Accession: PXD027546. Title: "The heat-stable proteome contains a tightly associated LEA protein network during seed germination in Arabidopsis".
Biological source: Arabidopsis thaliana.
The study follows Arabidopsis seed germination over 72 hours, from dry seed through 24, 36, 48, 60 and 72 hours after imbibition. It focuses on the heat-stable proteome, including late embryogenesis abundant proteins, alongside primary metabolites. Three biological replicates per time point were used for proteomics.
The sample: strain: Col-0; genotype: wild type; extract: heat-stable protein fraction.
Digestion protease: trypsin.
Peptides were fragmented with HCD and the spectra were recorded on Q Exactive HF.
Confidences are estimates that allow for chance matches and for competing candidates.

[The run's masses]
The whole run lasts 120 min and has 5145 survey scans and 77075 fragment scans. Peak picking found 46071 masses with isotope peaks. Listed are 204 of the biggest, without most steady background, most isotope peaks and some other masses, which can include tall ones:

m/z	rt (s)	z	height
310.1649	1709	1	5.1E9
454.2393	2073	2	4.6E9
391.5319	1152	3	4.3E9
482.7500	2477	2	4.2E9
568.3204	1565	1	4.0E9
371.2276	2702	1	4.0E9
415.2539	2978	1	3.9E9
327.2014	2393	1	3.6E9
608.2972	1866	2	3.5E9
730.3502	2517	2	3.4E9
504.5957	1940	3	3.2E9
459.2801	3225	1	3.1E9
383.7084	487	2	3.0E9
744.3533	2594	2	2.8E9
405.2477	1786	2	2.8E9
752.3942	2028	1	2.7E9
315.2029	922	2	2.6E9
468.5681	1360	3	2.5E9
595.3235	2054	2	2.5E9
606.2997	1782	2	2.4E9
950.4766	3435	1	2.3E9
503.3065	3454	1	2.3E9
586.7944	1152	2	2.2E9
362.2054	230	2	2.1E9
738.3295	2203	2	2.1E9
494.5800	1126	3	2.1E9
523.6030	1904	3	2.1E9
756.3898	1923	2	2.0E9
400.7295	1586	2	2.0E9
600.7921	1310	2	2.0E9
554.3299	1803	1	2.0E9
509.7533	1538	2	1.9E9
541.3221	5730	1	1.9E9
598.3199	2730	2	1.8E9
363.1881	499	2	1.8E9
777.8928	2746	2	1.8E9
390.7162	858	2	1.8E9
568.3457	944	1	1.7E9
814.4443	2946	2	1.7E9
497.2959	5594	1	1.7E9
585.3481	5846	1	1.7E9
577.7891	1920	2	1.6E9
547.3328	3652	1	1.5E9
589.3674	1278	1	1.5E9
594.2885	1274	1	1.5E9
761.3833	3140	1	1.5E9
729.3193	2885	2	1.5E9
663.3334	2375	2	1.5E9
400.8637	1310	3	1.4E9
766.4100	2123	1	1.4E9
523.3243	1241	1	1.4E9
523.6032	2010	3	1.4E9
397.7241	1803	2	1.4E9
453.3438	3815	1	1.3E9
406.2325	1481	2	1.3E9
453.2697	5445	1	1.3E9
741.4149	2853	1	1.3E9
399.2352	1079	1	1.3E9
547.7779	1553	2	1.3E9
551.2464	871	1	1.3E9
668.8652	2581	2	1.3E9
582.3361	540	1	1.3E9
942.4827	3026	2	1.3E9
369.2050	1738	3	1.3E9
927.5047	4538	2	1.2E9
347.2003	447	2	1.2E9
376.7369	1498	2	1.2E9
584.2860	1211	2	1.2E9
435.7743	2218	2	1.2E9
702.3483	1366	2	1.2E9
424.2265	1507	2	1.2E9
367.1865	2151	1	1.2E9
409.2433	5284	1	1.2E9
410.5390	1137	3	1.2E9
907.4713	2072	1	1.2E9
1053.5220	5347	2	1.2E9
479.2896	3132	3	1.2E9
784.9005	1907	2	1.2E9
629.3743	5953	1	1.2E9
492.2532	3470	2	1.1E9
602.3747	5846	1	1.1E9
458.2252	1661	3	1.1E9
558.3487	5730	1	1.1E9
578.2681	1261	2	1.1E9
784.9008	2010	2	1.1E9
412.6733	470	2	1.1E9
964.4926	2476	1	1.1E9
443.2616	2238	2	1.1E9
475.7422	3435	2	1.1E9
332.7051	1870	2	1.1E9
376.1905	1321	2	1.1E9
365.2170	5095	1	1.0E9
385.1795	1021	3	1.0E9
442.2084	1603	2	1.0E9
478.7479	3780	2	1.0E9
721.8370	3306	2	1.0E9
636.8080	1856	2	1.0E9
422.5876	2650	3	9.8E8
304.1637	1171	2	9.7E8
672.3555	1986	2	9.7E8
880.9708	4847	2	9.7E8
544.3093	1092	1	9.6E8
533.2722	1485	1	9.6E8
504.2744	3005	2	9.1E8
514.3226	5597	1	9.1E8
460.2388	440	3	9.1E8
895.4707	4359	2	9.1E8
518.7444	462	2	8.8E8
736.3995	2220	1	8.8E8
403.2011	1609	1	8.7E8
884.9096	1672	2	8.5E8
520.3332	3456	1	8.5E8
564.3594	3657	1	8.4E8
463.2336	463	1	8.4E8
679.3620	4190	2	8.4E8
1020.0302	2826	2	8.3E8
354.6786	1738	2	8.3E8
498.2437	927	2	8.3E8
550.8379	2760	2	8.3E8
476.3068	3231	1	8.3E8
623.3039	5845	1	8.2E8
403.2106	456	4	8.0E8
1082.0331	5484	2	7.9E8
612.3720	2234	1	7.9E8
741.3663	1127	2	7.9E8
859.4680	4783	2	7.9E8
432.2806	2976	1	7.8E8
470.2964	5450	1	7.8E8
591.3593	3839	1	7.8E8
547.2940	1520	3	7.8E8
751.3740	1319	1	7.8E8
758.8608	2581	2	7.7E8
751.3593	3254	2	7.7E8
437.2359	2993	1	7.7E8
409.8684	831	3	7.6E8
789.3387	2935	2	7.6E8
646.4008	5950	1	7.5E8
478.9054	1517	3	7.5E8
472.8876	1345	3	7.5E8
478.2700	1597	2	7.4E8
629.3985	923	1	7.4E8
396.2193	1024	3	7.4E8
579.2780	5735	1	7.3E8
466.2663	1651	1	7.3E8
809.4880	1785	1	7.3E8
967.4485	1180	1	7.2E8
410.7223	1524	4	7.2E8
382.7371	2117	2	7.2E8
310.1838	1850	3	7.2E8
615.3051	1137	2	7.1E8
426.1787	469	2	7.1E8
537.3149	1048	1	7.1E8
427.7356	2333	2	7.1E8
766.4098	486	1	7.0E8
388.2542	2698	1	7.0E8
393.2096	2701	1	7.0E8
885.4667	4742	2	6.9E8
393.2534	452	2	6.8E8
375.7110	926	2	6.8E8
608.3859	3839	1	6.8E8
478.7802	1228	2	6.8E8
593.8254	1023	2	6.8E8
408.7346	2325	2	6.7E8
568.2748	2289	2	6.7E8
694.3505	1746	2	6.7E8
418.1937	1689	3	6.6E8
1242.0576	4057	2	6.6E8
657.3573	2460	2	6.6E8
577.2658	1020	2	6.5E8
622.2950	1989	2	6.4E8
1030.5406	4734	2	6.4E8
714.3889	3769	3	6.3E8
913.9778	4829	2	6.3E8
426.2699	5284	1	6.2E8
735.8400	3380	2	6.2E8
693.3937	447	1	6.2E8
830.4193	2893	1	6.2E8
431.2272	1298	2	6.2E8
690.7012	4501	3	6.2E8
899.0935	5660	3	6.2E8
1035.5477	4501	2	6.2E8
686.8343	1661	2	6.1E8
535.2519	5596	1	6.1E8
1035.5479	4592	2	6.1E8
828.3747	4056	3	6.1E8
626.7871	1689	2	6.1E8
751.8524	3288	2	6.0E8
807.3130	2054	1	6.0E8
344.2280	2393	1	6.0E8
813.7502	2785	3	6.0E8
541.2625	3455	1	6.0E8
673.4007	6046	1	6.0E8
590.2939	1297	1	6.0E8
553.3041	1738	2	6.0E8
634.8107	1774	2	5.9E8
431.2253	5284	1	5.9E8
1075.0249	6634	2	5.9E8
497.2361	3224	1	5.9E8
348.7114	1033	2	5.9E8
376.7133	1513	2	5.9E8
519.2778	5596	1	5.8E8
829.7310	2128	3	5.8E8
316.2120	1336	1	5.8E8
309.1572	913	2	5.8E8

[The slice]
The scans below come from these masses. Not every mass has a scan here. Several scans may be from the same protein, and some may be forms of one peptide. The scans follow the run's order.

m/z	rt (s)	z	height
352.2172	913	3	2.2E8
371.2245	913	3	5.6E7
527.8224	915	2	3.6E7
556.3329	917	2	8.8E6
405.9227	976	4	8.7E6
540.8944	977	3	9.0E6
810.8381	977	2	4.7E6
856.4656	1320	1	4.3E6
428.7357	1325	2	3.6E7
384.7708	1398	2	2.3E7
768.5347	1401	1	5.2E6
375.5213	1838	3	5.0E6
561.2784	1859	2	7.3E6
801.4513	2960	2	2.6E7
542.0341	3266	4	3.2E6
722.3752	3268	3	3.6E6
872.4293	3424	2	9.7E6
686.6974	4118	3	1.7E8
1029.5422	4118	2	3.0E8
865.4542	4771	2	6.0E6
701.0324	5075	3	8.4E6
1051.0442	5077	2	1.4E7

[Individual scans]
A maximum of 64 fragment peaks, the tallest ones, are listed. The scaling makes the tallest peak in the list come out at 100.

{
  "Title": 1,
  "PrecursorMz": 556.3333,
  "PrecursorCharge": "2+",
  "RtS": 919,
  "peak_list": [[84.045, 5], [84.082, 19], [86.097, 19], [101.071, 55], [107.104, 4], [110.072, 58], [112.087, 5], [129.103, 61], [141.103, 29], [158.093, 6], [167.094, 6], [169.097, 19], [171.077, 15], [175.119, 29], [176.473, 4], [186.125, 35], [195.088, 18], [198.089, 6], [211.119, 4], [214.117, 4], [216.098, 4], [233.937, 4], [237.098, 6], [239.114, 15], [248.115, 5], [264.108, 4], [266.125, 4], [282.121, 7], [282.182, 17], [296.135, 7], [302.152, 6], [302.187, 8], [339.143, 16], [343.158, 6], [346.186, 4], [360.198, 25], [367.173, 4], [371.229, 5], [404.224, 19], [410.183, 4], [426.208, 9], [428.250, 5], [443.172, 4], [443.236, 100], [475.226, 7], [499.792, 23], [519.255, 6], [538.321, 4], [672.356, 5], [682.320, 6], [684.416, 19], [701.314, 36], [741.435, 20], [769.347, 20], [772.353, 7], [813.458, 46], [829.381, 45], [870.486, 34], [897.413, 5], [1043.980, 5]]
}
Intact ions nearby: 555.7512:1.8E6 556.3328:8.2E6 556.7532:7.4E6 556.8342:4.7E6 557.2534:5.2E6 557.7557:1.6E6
Putative IDs:
1) IK[+57.0215]EKLPGGGR	65%
2) [+57.0215]-IKEKLPGGGR	10%
3) another sequence or form	25%
The fragments leave the site open.
Peak annotations (top candidate):
- 175.119: y_1
- 346.186: y_4
- 443.236: y_5
- 684.416: y_7
- 813.458: y_8
- 499.792: y_9^2
- 428.250: b_3
- 158.093: y_1-17
- 426.208: y_5-17
- 282.182: b_2-17
- 371.229: internal EKL
- 84.045: imm. E-18
- 84.082: imm. K-17
- 86.097: imm. L/I
- 112.087: imm. R-17

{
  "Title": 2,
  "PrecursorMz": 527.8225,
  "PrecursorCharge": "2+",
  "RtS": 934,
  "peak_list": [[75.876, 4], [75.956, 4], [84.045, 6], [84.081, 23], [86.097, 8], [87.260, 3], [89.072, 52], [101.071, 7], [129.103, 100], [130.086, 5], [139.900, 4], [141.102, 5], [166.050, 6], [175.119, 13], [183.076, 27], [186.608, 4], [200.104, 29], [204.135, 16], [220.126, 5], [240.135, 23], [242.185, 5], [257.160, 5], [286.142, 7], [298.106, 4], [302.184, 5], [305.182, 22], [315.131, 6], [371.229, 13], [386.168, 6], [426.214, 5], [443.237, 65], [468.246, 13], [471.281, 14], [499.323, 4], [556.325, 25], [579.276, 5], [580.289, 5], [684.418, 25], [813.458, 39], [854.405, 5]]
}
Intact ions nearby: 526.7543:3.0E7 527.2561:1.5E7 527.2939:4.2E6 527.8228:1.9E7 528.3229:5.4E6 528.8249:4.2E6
Putative IDs:
1) IKEKLPGGGR	99%
Peak annotations:
- 175.119: y_1
- 443.237: y_5
- 556.325: y_6
- 684.418: y_7
- 813.458: y_8
- 471.281: y_9^2
- 242.185: b_2
- 371.229: b_3
- 499.323: b_4
- 426.214: y_5-17
- 84.045: imm. E-18
- 84.081: imm. K-17
- 86.097: imm. L/I

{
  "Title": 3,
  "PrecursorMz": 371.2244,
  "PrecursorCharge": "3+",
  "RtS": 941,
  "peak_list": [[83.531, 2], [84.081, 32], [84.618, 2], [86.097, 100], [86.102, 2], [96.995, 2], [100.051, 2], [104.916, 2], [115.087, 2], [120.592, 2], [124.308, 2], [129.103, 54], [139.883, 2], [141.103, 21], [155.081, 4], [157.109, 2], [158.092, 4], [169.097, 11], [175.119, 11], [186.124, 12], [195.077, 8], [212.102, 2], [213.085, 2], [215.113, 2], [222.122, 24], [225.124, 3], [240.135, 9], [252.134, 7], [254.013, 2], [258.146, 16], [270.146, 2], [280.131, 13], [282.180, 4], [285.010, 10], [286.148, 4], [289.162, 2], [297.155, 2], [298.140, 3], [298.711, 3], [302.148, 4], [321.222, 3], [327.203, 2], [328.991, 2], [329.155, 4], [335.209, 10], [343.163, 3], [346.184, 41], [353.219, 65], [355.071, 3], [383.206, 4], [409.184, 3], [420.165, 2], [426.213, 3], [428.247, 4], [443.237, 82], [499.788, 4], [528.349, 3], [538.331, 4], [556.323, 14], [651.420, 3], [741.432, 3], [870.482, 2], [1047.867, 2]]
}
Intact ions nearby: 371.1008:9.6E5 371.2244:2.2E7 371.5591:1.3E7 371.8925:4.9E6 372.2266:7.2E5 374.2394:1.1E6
Putative IDs:
1) IKE[+57.0215]KLPGGGR	25%
2) IKEK[+57.0215]LPGGGR	25%
3) [+57.0215]-IKEKLPGGGR	15%
4) IK[+57.0215]EKLPGGGR	10%
5) another sequence or form	25%
The fragments leave the site open.
Peak annotations (top candidate):
- 175.119: y_1
- 289.162: y_3
- 346.184: y_4
- 443.237: y_5
- 222.122: y_5^2
- 556.323: y_6
- 870.482: y_8
- 499.788: y_9^2
- 428.247: b_3
- 157.109: y_1-18
- 158.092: y_1-17
- 215.113: y_2-17
- 329.155: y_4-17
- 426.213: y_5-17
- 538.331: b_4-18
- 651.420: b_5-18
- 155.081: internal PG
- 212.102: internal PGG
- 84.081: imm. K-17
- 86.097: imm. L/I

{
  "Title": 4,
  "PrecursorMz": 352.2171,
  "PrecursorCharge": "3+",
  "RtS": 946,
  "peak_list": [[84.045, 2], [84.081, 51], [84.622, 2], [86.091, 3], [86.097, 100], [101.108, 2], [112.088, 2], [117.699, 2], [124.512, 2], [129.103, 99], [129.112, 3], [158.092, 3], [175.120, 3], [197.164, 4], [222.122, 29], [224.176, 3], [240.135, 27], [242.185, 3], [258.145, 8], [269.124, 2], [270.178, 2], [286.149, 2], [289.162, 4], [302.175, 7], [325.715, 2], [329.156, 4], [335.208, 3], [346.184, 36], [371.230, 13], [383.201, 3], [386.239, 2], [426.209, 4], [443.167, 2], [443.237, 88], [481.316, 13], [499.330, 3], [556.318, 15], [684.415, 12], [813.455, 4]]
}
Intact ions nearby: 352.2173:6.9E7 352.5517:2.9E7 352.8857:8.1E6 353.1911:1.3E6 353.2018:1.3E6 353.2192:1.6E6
The same neutral mass as scan 2, at another charge and at about the same time. Recurring here: scan 2's b_2, b_3, b_4, y_1, y_5, y_6, y_7 and y_8.
Putative IDs:
1) IKEKLPGGGR	98%
Peak annotations:
- 175.120: y_1
- 289.162: y_3
- 346.184: y_4
- 443.237: y_5
- 222.122: y_5^2
- 556.318: y_6
- 684.415: y_7
- 813.455: y_8
- 242.185: b_2
- 371.230: b_3
- 499.330: b_4
- 158.092: y_1-17
- 329.156: y_4-17
- 426.209: y_5-17
- 224.176: b_2-18
- 481.316: b_4-18
- 240.135: internal KE-18
- 258.145: internal KE
- 269.124: internal PGGG
- 386.239: internal KEK
- 84.045: imm. E-18
- 84.081: imm. K-17
- 86.097: imm. L/I
- 101.108: imm. K
- 112.088: imm. R-17
- 129.112: imm. R

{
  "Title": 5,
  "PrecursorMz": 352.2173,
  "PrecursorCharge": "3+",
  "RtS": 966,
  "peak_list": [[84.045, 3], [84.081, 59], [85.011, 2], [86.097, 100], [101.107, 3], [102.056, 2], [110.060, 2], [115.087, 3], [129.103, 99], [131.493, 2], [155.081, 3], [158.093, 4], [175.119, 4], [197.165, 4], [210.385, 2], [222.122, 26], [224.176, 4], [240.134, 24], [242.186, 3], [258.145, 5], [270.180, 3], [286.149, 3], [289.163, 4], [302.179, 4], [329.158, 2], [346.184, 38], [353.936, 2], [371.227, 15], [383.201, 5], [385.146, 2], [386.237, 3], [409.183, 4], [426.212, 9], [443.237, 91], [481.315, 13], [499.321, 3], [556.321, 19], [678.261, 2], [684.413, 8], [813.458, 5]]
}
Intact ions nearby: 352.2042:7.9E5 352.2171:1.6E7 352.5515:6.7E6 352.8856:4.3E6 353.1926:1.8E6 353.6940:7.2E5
The same neutral mass as scan 2, at another charge. Shared peaks include scan 2's b_2, b_3, b_4, y_1, y_5, y_6, y_7 and y_8.
Putative IDs:
1) IKEKLPGGGR	98%
Peak annotations:
- 175.119: y_1
- 289.163: y_3
- 346.184: y_4
- 443.237: y_5
- 222.122: y_5^2
- 556.321: y_6
- 684.413: y_7
- 813.458: y_8
- 242.186: b_2
- 371.227: b_3
- 499.321: b_4
- 158.093: y_1-17
- 329.158: y_4-17
- 426.212: y_5-17
- 224.176: b_2-18
- 481.315: b_4-18
- 155.081: internal PG
- 240.134: internal KE-18
- 258.145: internal KE
- 386.237: internal KEK
- 84.045: imm. E-18
- 84.081: imm. K-17
- 86.097: imm. L/I
- 101.107: imm. K
- 102.056: imm. E

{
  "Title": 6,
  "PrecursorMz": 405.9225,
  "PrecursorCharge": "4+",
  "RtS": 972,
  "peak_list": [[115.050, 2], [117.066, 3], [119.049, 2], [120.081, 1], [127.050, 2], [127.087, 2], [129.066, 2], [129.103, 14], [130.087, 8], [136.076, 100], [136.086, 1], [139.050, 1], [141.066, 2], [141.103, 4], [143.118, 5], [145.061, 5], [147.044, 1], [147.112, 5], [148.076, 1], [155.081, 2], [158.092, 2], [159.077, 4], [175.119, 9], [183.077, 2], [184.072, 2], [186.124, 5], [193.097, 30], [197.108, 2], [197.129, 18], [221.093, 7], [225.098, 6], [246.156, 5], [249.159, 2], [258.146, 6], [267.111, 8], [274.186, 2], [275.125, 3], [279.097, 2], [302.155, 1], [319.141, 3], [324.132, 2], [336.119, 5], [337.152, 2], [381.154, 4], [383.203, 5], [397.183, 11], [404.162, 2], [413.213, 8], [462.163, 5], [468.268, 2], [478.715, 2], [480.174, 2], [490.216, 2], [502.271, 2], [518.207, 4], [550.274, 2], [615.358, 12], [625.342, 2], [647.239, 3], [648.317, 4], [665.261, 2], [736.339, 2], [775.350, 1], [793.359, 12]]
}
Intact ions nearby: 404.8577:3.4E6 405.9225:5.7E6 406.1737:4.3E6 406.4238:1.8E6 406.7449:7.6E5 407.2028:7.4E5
Putative IDs:
1) GSGYDAGGYGGEHHEK	99%
Peak annotations:
- 147.112: y_1
- 413.213: y_3
- 550.274: y_4
- 736.339: y_6
- 793.359: y_7
- 397.183: y_7^2
- 478.715: y_8^2
- 145.061: b_2
- 480.174: b_5
- 129.103: y_1-18
- 130.087: y_1-17
- 258.146: y_2-18
- 775.350: y_7-18
- 127.050: b_2-18
- 184.072: b_3-18
- 462.163: b_5-18
- 647.239: b_8-18
- 117.066: a_2
- 115.050: internal GG
- 129.066: internal AG
- 193.097: internal GY-28
- 221.093: internal GY
- 267.111: internal EH
- 275.125: internal HH
- 279.097: internal YD
- 324.132: internal GEH
- 336.119: internal GYD
- 381.154: internal GGEH
- 136.076: imm. Y

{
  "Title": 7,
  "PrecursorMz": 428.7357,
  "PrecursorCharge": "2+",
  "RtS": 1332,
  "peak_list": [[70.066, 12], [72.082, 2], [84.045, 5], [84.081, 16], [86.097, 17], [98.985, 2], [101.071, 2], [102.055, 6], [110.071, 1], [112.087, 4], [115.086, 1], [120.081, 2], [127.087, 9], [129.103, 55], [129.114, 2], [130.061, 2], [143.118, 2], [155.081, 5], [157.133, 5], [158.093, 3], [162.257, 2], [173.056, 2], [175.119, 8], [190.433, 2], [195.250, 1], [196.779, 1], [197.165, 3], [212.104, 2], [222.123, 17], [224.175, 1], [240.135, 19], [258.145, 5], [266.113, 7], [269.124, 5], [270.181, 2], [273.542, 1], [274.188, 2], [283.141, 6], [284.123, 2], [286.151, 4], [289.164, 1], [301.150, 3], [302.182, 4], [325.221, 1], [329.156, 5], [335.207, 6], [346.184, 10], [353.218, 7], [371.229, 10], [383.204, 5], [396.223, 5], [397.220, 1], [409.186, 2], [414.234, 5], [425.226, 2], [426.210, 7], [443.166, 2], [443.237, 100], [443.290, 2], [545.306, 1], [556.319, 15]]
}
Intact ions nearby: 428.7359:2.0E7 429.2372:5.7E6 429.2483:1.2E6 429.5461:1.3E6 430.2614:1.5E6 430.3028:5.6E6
Relative to scan 4, the neutral mass is about 198.17 Da lighter. Recurring here: scan 4's y_1, y_3, y_4, y_5, y_5^2 and y_6. Moved by the same mass: that scan's b_3 to 173.056 (b_1 here), b_4 to 301.150 (b_2 here).
Putative IDs:
1) [+43.0058]-EKLPGGGR	90%
Peak annotations:
- 175.119: y_1
- 289.164: y_3
- 346.184: y_4
- 443.237: y_5
- 222.123: y_5^2
- 556.319: y_6
- 173.056: b_1
- 301.150: b_2
- 414.234: b_3
- 158.093: y_1-17
- 329.156: y_4-17
- 426.210: y_5-17
- 283.141: b_2-18
- 284.123: b_2-17
- 396.223: b_3-18
- 127.087: internal PG-28
- 155.081: internal PG
- 212.104: internal PGG
- 269.124: internal PGGG
- 70.066: imm. P
- 84.045: imm. E-18
- 84.081: imm. K-17
- 86.097: imm. L/I
- 102.055: imm. E
- 112.087: imm. R-17
- 129.114: imm. R

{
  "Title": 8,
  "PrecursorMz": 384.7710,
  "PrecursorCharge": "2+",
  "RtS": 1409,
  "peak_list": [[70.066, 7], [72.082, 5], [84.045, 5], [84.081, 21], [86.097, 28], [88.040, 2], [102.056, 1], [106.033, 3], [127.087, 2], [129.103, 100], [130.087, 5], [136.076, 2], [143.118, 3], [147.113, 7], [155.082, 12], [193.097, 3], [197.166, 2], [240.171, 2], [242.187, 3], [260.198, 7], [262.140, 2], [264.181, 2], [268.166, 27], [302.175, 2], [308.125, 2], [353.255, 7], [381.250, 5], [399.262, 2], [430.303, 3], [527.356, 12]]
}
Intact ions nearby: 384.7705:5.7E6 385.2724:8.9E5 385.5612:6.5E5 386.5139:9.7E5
Putative IDs:
1) IKPGLLK	95%
Peak annotations:
- 147.113: y_1
- 260.198: y_2
- 430.303: y_4
- 527.356: y_5
- 264.181: y_5^2
- 242.187: b_2
- 129.103: y_1-18
- 130.087: y_1-17
- 268.166: internal PGL
- 381.250: internal PGLL
- 70.066: imm. P
- 84.081: imm. K-17
- 86.097: imm. L/I

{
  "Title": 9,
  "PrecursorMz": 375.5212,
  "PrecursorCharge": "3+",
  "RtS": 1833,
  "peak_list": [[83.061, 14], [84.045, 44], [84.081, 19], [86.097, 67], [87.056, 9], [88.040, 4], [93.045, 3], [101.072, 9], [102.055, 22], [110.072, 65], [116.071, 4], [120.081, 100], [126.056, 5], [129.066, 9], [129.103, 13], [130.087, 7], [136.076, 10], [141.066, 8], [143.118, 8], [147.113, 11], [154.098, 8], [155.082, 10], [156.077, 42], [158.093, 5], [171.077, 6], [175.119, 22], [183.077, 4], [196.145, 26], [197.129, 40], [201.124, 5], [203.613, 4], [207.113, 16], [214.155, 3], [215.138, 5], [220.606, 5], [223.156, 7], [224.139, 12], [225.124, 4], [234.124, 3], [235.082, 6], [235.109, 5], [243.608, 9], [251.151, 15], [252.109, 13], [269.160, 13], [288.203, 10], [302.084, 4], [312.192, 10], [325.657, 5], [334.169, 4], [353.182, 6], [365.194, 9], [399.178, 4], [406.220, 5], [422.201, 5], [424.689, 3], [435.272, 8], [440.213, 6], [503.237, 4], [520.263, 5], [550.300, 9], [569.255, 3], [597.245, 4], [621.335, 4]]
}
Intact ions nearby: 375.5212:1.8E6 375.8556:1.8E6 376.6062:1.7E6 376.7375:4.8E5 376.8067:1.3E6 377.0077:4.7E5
Putative IDs:
1) QLESFNHLH	99%
Peak annotations:
- 156.077: y_1
- 269.160: y_2
- 406.220: y_3
- 203.613: y_3^2
- 520.263: y_4
- 334.169: y_5^2
- 251.151: y_2-18
- 503.237: y_4-17
- 325.657: y_5-17^2
- 224.139: b_2-18
- 225.124: b_2-17
- 353.182: b_3-18
- 440.213: b_4-18
- 101.072: a_1
- 214.155: a_2
- 207.113: internal SF-28
- 235.109: internal SF
- 252.109: internal NH
- 365.194: internal NHL
- 399.178: internal FNH
- 84.045: imm. E-18
- 86.097: imm. L/I
- 87.056: imm. N
- 102.055: imm. E
- 110.072: imm. H
- 120.081: imm. F

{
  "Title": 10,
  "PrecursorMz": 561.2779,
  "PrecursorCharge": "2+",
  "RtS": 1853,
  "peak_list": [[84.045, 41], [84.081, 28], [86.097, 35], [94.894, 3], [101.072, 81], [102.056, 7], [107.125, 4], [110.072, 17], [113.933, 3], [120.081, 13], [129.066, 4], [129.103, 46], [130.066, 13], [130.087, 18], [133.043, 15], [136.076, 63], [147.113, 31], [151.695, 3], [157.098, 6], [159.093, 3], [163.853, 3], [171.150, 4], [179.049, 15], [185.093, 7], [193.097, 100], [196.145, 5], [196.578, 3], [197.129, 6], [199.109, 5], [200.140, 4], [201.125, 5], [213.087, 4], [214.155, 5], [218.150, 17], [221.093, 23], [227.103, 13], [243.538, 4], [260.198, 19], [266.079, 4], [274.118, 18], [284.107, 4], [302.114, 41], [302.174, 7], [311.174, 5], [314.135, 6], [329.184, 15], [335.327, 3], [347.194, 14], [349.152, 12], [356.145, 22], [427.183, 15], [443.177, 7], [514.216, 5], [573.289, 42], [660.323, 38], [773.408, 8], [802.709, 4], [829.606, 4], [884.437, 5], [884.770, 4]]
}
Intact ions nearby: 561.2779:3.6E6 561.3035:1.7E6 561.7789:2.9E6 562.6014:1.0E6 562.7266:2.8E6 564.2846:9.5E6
Putative IDs:
1) GYQISPEEAK	99%
Peak annotations:
- 147.113: y_1
- 218.150: y_2
- 347.194: y_3
- 573.289: y_5
- 660.323: y_6
- 773.408: y_7
- 221.093: b_2
- 349.152: b_3
- 129.103: y_1-18
- 130.087: y_1-17
- 200.140: y_2-18
- 201.125: y_2-17
- 329.184: y_3-18
- 884.437: y_8-17
- 193.097: a_2
- 157.098: internal SP-28
- 185.093: internal SP
- 199.109: internal PE-28
- 227.103: internal PE
- 314.135: internal SPE
- 356.145: internal PEE
- 427.183: internal PEEA
- 443.177: internal SPEE
- 84.045: imm. E-18
- 84.081: imm. K-17
- 86.097: imm. L/I
- 101.072: imm. Q
- 102.056: imm. E
- 136.076: imm. Y

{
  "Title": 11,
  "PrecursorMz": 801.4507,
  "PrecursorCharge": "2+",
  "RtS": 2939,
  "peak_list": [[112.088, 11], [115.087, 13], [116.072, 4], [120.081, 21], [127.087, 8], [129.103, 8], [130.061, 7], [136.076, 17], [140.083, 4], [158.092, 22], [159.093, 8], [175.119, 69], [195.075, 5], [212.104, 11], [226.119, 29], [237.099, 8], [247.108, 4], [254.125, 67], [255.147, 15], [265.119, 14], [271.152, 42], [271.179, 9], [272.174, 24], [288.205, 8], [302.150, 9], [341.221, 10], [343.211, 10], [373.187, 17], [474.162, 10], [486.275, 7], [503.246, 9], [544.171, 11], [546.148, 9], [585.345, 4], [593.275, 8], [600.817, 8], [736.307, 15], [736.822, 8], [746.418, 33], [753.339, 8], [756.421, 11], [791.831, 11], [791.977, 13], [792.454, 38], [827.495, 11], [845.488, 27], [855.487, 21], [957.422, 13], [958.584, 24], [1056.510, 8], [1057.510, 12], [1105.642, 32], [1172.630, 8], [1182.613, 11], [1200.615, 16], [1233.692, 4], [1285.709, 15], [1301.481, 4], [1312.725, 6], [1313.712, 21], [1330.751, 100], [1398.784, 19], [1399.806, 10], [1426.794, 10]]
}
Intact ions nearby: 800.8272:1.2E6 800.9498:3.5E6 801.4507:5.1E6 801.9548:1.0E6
Putative IDs: none found
Several fragments fit a peptide of similar m/z: NRPQFLVGSNSLLR/2 at m/z 800.95, with y_1 175.119, b_2 271.152, y_2 288.205, y_7 746.418, b_6 756.421, y_8 845.488, b_7 855.487, y_10 1105.642, b_11 1200.615, y_11 1233.692, y_12 1330.751

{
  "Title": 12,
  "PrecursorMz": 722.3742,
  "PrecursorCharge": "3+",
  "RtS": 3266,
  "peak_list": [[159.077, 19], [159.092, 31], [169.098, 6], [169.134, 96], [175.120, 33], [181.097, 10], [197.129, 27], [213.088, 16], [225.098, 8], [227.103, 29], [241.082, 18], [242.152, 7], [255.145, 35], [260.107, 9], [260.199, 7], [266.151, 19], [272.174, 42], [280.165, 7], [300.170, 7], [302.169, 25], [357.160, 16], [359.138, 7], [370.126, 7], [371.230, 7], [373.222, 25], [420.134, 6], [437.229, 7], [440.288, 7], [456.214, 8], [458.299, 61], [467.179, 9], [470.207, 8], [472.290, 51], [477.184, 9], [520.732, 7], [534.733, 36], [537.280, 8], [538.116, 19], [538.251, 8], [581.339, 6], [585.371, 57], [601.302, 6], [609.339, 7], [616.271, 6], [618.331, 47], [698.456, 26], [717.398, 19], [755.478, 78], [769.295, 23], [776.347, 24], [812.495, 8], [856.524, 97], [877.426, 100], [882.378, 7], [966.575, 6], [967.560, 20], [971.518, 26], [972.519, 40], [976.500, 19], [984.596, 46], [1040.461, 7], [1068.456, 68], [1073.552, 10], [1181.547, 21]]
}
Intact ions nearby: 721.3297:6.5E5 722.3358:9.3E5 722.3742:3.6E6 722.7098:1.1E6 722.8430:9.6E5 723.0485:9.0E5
Putative IDs:
1) LWHSHDYEIQTGLLVTPR	99%
Peak annotations:
- 175.120: y_1
- 272.174: y_2
- 373.222: y_3
- 472.290: y_4
- 585.371: y_5
- 698.456: y_6
- 755.478: y_7
- 856.524: y_8
- 984.596: y_9
- 300.170: b_2
- 437.229: b_3
- 776.347: b_6
- 470.207: b_7^2
- 1068.456: b_8
- 534.733: b_8^2
- 1181.547: b_9
- 255.145: y_2-17
- 966.575: y_9-18
- 967.560: y_9-17
- 1040.461: a_8
- 159.077: internal TG
- 225.098: internal HS
- 242.152: internal IQ
- 477.184: internal HSHD
- 159.092: imm. W

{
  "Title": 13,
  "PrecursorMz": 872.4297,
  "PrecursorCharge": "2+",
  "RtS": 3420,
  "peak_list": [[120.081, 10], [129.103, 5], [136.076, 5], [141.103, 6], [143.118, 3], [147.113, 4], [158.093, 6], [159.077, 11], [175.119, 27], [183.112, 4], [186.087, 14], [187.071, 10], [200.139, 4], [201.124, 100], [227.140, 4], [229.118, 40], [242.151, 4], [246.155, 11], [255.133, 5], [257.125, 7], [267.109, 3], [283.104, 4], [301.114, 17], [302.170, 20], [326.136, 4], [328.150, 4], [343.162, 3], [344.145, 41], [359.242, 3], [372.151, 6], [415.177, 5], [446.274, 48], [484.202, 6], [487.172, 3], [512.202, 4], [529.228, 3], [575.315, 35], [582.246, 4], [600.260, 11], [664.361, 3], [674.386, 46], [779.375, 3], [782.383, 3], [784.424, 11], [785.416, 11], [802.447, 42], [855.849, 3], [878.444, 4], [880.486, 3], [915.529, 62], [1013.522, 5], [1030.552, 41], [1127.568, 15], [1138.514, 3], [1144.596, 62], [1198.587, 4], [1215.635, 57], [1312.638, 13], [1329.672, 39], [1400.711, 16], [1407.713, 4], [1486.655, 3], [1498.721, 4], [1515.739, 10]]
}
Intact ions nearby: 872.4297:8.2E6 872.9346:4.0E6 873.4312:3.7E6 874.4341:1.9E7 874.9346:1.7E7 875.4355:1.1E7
Putative IDs:
1) DIDANANDLQVESLAR	99%
Peak annotations:
- 175.119: y_1
- 246.155: y_2
- 359.242: y_3
- 446.274: y_4
- 575.315: y_5
- 674.386: y_6
- 802.447: y_7
- 915.529: y_8
- 1030.552: y_9
- 1144.596: y_10
- 1215.635: y_11
- 1329.672: y_12
- 1400.711: y_13
- 1515.739: y_14
- 229.118: b_2
- 344.145: b_3
- 415.177: b_4
- 529.228: b_5
- 600.260: b_6
- 1498.721: b_14
- 158.093: y_1-17
- 784.424: y_7-18
- 785.416: y_7-17
- 1013.522: y_9-17
- 1127.568: y_10-17
- 1198.587: y_11-17
- 1312.638: y_12-17
- 326.136: b_3-18
- 512.202: b_5-17
- 582.246: b_6-18
- 201.124: a_2
- 159.077: internal DA-28
- 186.087: internal AN
- 187.071: internal DA
- 242.151: internal LQ
- 257.125: internal ANA
- 301.114: internal DAN
- 343.162: internal NDL
- 372.151: internal DANA

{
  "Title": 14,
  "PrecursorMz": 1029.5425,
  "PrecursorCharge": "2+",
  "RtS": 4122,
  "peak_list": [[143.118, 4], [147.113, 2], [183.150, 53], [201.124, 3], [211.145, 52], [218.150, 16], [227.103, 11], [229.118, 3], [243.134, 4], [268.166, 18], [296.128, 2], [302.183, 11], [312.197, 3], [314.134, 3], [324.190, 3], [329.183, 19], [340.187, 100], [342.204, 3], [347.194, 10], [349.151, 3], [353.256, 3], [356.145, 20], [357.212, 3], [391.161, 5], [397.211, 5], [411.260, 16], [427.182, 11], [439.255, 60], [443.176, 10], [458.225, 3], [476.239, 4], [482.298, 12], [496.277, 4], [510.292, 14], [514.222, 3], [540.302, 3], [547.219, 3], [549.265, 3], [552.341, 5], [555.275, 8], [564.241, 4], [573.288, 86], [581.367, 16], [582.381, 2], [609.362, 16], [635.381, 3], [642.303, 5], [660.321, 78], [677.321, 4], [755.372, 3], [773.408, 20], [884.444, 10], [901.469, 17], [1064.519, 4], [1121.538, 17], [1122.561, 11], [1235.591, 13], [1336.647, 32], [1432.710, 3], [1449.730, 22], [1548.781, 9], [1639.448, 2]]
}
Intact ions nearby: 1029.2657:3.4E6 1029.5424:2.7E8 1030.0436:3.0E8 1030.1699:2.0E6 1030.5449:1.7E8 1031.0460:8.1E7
Against scan 10, the neutral mass is about 936.53 Da heavier. Shared peaks include scan 10's y_1, y_2, y_3, y_5, y_6 and y_7.
Putative IDs:
1) GLPLEVITNGYQISPEEAK	99%
Peak annotations:
- 147.113: y_1
- 218.150: y_2
- 347.194: y_3
- 476.239: y_4
- 573.288: y_5
- 660.321: y_6
- 773.408: y_7
- 901.469: y_8
- 1064.519: y_9
- 1121.538: y_10
- 1235.591: y_11
- 1336.647: y_12
- 1449.730: y_13
- 1548.781: y_14
- 268.166: b_3
- 510.292: b_5
- 609.362: b_6
- 201.124: y_2-17
- 329.183: y_3-18
- 458.225: y_4-18
- 555.275: y_5-18
- 642.303: y_6-18
- 884.444: y_8-17
- 1432.710: y_13-17
- 143.118: a_2
- 482.298: a_5
- 581.367: a_6
- 183.150: internal LP-28
- 211.145: internal LP
- 227.103: internal PE
- 229.118: internal EV
- 243.134: internal LE
- 314.134: internal SPE
- 324.190: internal LEV-18
- 340.187: internal PLE
- 342.204: internal LEV
- 349.151: internal GYQ
- 356.145: internal PEE
- 427.182: internal PEEA
- 439.255: internal PLEV
- 443.176: internal SPEE
- 552.341: internal PLEVI

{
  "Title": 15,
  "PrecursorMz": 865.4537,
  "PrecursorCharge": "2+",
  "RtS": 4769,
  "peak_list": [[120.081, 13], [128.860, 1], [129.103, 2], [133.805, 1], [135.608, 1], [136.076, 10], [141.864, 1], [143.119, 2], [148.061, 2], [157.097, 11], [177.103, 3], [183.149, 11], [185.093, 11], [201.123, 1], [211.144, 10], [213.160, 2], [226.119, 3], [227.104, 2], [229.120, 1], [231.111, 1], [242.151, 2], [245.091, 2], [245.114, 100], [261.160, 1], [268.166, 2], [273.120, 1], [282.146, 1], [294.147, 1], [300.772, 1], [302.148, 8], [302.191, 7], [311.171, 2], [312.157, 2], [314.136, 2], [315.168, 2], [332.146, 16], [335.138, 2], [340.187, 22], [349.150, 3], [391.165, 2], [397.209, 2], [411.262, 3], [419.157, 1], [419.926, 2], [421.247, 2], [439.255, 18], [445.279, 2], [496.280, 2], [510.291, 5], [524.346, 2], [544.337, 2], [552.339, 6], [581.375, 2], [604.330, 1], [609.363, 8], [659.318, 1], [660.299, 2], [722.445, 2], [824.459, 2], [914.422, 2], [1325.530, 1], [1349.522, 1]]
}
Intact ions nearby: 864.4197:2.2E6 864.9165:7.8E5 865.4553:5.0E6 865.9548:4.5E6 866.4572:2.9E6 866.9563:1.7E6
Relative to scan 14, this peptide measures about 328.18 Da lighter. Recurring here: scan 14's b_3, b_5 and b_6. Moved by the same mass: that scan's y_4 to 148.061 (y_1 here), y_5 to 245.114 (y_2 here), y_6 to 332.146 (y_3 here).
Putative IDs:
1) GLPLEVITNGYQISPE	90%
Peak annotations:
- 148.061: y_1
- 245.114: y_2
- 332.146: y_3
- 268.166: b_3
- 510.291: b_5
- 609.363: b_6
- 722.445: b_7
- 227.104: y_2-18
- 314.136: y_3-18
- 143.119: a_2
- 157.097: internal SP-28
- 183.149: internal LP-28
- 185.093: internal SP
- 201.123: internal IS
- 211.144: internal LP
- 213.160: internal VI
- 229.120: internal EV
- 242.151: internal QI
- 273.120: internal TNG
- 335.138: internal NGY
- 340.187: internal PLE
- 349.150: internal GYQ
- 439.255: internal PLEV
- 552.339: internal PLEVI
- 136.076: imm. Y

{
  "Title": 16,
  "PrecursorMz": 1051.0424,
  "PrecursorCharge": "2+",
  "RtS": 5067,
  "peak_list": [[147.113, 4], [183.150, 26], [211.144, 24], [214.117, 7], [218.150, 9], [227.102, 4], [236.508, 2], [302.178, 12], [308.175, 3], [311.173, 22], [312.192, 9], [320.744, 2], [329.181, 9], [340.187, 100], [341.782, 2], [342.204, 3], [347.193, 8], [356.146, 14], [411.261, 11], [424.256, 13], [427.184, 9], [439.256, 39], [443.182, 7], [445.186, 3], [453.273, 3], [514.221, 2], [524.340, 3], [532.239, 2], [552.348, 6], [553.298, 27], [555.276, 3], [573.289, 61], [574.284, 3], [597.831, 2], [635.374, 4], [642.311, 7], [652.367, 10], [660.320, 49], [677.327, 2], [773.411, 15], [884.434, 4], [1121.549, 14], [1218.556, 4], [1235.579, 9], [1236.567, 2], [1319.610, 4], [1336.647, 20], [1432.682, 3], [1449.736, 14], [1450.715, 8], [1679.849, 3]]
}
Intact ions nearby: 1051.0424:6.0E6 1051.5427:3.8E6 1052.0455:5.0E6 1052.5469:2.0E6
Relative to scan 14, this peptide measures about 43.00 Da heavier. The peaks in common include scan 14's y_2, y_3, y_5, y_6, y_7, y_10, y_11 and y_12. Shifted by that mass: that scan's b_3 to 311.173, b_5 to 553.298, b_6 to 652.367.
Putative IDs:
1) [+43.0058]-GLPLEVITNGYQISPEEAK	90%
Peak annotations:
- 147.113: y_1
- 218.150: y_2
- 347.193: y_3
- 573.289: y_5
- 660.320: y_6
- 773.411: y_7
- 1121.549: y_10
- 1235.579: y_11
- 1336.647: y_12
- 214.117: b_2
- 311.173: b_3
- 424.256: b_4
- 553.298: b_5
- 652.367: b_6
- 329.181: y_3-18
- 555.276: y_5-18
- 642.311: y_6-18
- 884.434: y_8-17
- 1218.556: y_11-17
- 1319.610: y_12-17
- 183.150: internal LP-28
- 211.144: internal LP
- 227.102: internal PE
- 340.187: internal PLE
- 342.204: internal LEV
- 356.146: internal PEE
- 427.184: internal PEEA
- 439.256: internal PLEV
- 453.273: internal LPLE

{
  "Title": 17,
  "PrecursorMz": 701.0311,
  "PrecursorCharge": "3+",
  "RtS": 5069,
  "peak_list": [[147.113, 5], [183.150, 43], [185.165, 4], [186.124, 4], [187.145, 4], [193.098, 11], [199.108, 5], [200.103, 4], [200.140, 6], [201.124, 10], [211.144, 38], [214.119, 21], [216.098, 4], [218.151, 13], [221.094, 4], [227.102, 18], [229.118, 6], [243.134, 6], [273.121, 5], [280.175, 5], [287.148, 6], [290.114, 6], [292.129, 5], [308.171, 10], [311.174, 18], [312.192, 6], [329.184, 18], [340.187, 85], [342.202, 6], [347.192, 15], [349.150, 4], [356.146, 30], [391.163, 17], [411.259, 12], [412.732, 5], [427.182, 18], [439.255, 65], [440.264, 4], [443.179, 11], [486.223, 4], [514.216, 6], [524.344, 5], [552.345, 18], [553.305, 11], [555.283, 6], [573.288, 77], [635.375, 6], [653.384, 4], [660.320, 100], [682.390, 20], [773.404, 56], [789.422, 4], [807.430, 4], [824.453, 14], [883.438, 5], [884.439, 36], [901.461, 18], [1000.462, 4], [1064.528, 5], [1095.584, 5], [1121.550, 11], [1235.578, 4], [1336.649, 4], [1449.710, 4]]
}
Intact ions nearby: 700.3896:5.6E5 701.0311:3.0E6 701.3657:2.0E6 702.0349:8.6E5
The same neutral mass as scan 16, in a different charge state and at about the same time. The peaks in common include scan 16's y_2, y_3, y_5, y_6, y_7, y_10, y_11 and y_12.
Putative IDs:
1) [+43.0058]-GLPLEVITNGYQISPEEAK	85%
2) another sequence or form	15%
Peak annotations:
- 147.113: y_1
- 218.151: y_2
- 347.192: y_3
- 573.288: y_5
- 287.148: y_5^2
- 660.320: y_6
- 773.404: y_7
- 901.461: y_8
- 1064.528: y_9
- 1121.550: y_10
- 1235.578: y_11
- 1336.649: y_12
- 1449.710: y_13
- 214.119: b_2
- 311.174: b_3
- 553.305: b_5
- 200.140: y_2-18
- 201.124: y_2-17
- 329.184: y_3-18
- 555.283: y_5-18
- 884.439: y_8-17
- 186.124: a_2
- 183.150: internal LP-28
- 193.098: internal GY-28
- 199.108: internal PE-28
- 211.144: internal LP
- 216.098: internal TN
- 221.094: internal GY
- 227.102: internal PE
- 229.118: internal EV
- 243.134: internal LE
- 273.121: internal TNG
- 292.129: internal YQ
- 340.187: internal PLE
- 342.202: internal LEV
- 349.150: internal GYQ
- 356.146: internal PEE
- 427.182: internal PEEA
- 439.255: internal PLEV
- 443.179: internal SPEE
- 653.384: internal PLEVIT

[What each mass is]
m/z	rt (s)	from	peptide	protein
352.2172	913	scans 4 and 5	IKEKLPGGGR	RAB18
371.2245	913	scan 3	IKE[+57.0215]KLPGGGR (only a guess)	RAB18, if the peptide is right
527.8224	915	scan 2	IKEKLPGGGR	RAB18
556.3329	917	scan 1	IK[+57.0215]EKLPGGGR (uncertain)	RAB18, if the peptide is right
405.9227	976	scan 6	GSGYDAGGYGGEHHEK	RAB18
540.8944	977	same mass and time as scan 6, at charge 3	GSGYDAGGYGGEHHEK	RAB18
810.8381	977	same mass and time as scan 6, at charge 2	GSGYDAGGYGGEHHEK	RAB18
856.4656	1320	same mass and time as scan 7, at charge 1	[+43.0058]-EKLPGGGR	RAB18
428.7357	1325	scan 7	[+43.0058]-EKLPGGGR	RAB18
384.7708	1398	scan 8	IKPGLLK	OBAP2A
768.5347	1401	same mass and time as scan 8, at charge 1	IKPGLLK	OBAP2A
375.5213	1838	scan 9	QLESFNHLH	CYS1
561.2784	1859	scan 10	GYQISPEEAK	CRB
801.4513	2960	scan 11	unknown	-
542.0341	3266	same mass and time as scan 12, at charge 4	LWHSHDYEIQTGLLVTPR	OBAP2A
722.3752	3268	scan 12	LWHSHDYEIQTGLLVTPR	OBAP2A
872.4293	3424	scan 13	DIDANANDLQVESLAR	CYS1
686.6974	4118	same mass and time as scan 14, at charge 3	GLPLEVITNGYQISPEEAK	CRB
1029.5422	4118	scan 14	GLPLEVITNGYQISPEEAK	CRB
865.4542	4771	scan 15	GLPLEVITNGYQISPE	CRB
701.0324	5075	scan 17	[+43.0058]-GLPLEVITNGYQISPEEAK	CRB
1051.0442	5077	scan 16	[+43.0058]-GLPLEVITNGYQISPEEAK	CRB

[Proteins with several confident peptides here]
- Scans 2, 4, 5, 6 and 7: 3 peptides of Dehydrin Rab18 (RAB18, P30185). These scans cover residues 155-170 and 177-186 of its 186 residues. Scans 1 and 3 may belong here too.
- Scans 8 and 12: 2 peptides of Oil body-associated protein 2A (OBAP2A, Q941A4). These scans cover residues 117-134 and 185-191 of its 247 residues.
- Scans 9 and 13: 2 peptides of Cysteine proteinase inhibitor 1 (CYS1, Q945Q1). These scans cover residues 15-30 and 91-99 of its 101 residues.
- Scans 10, 14, 15, 16 and 17: 3 peptides of 12S seed storage protein CRB (CRB, P15456). These scans cover residues 413-431 of its 455 residues.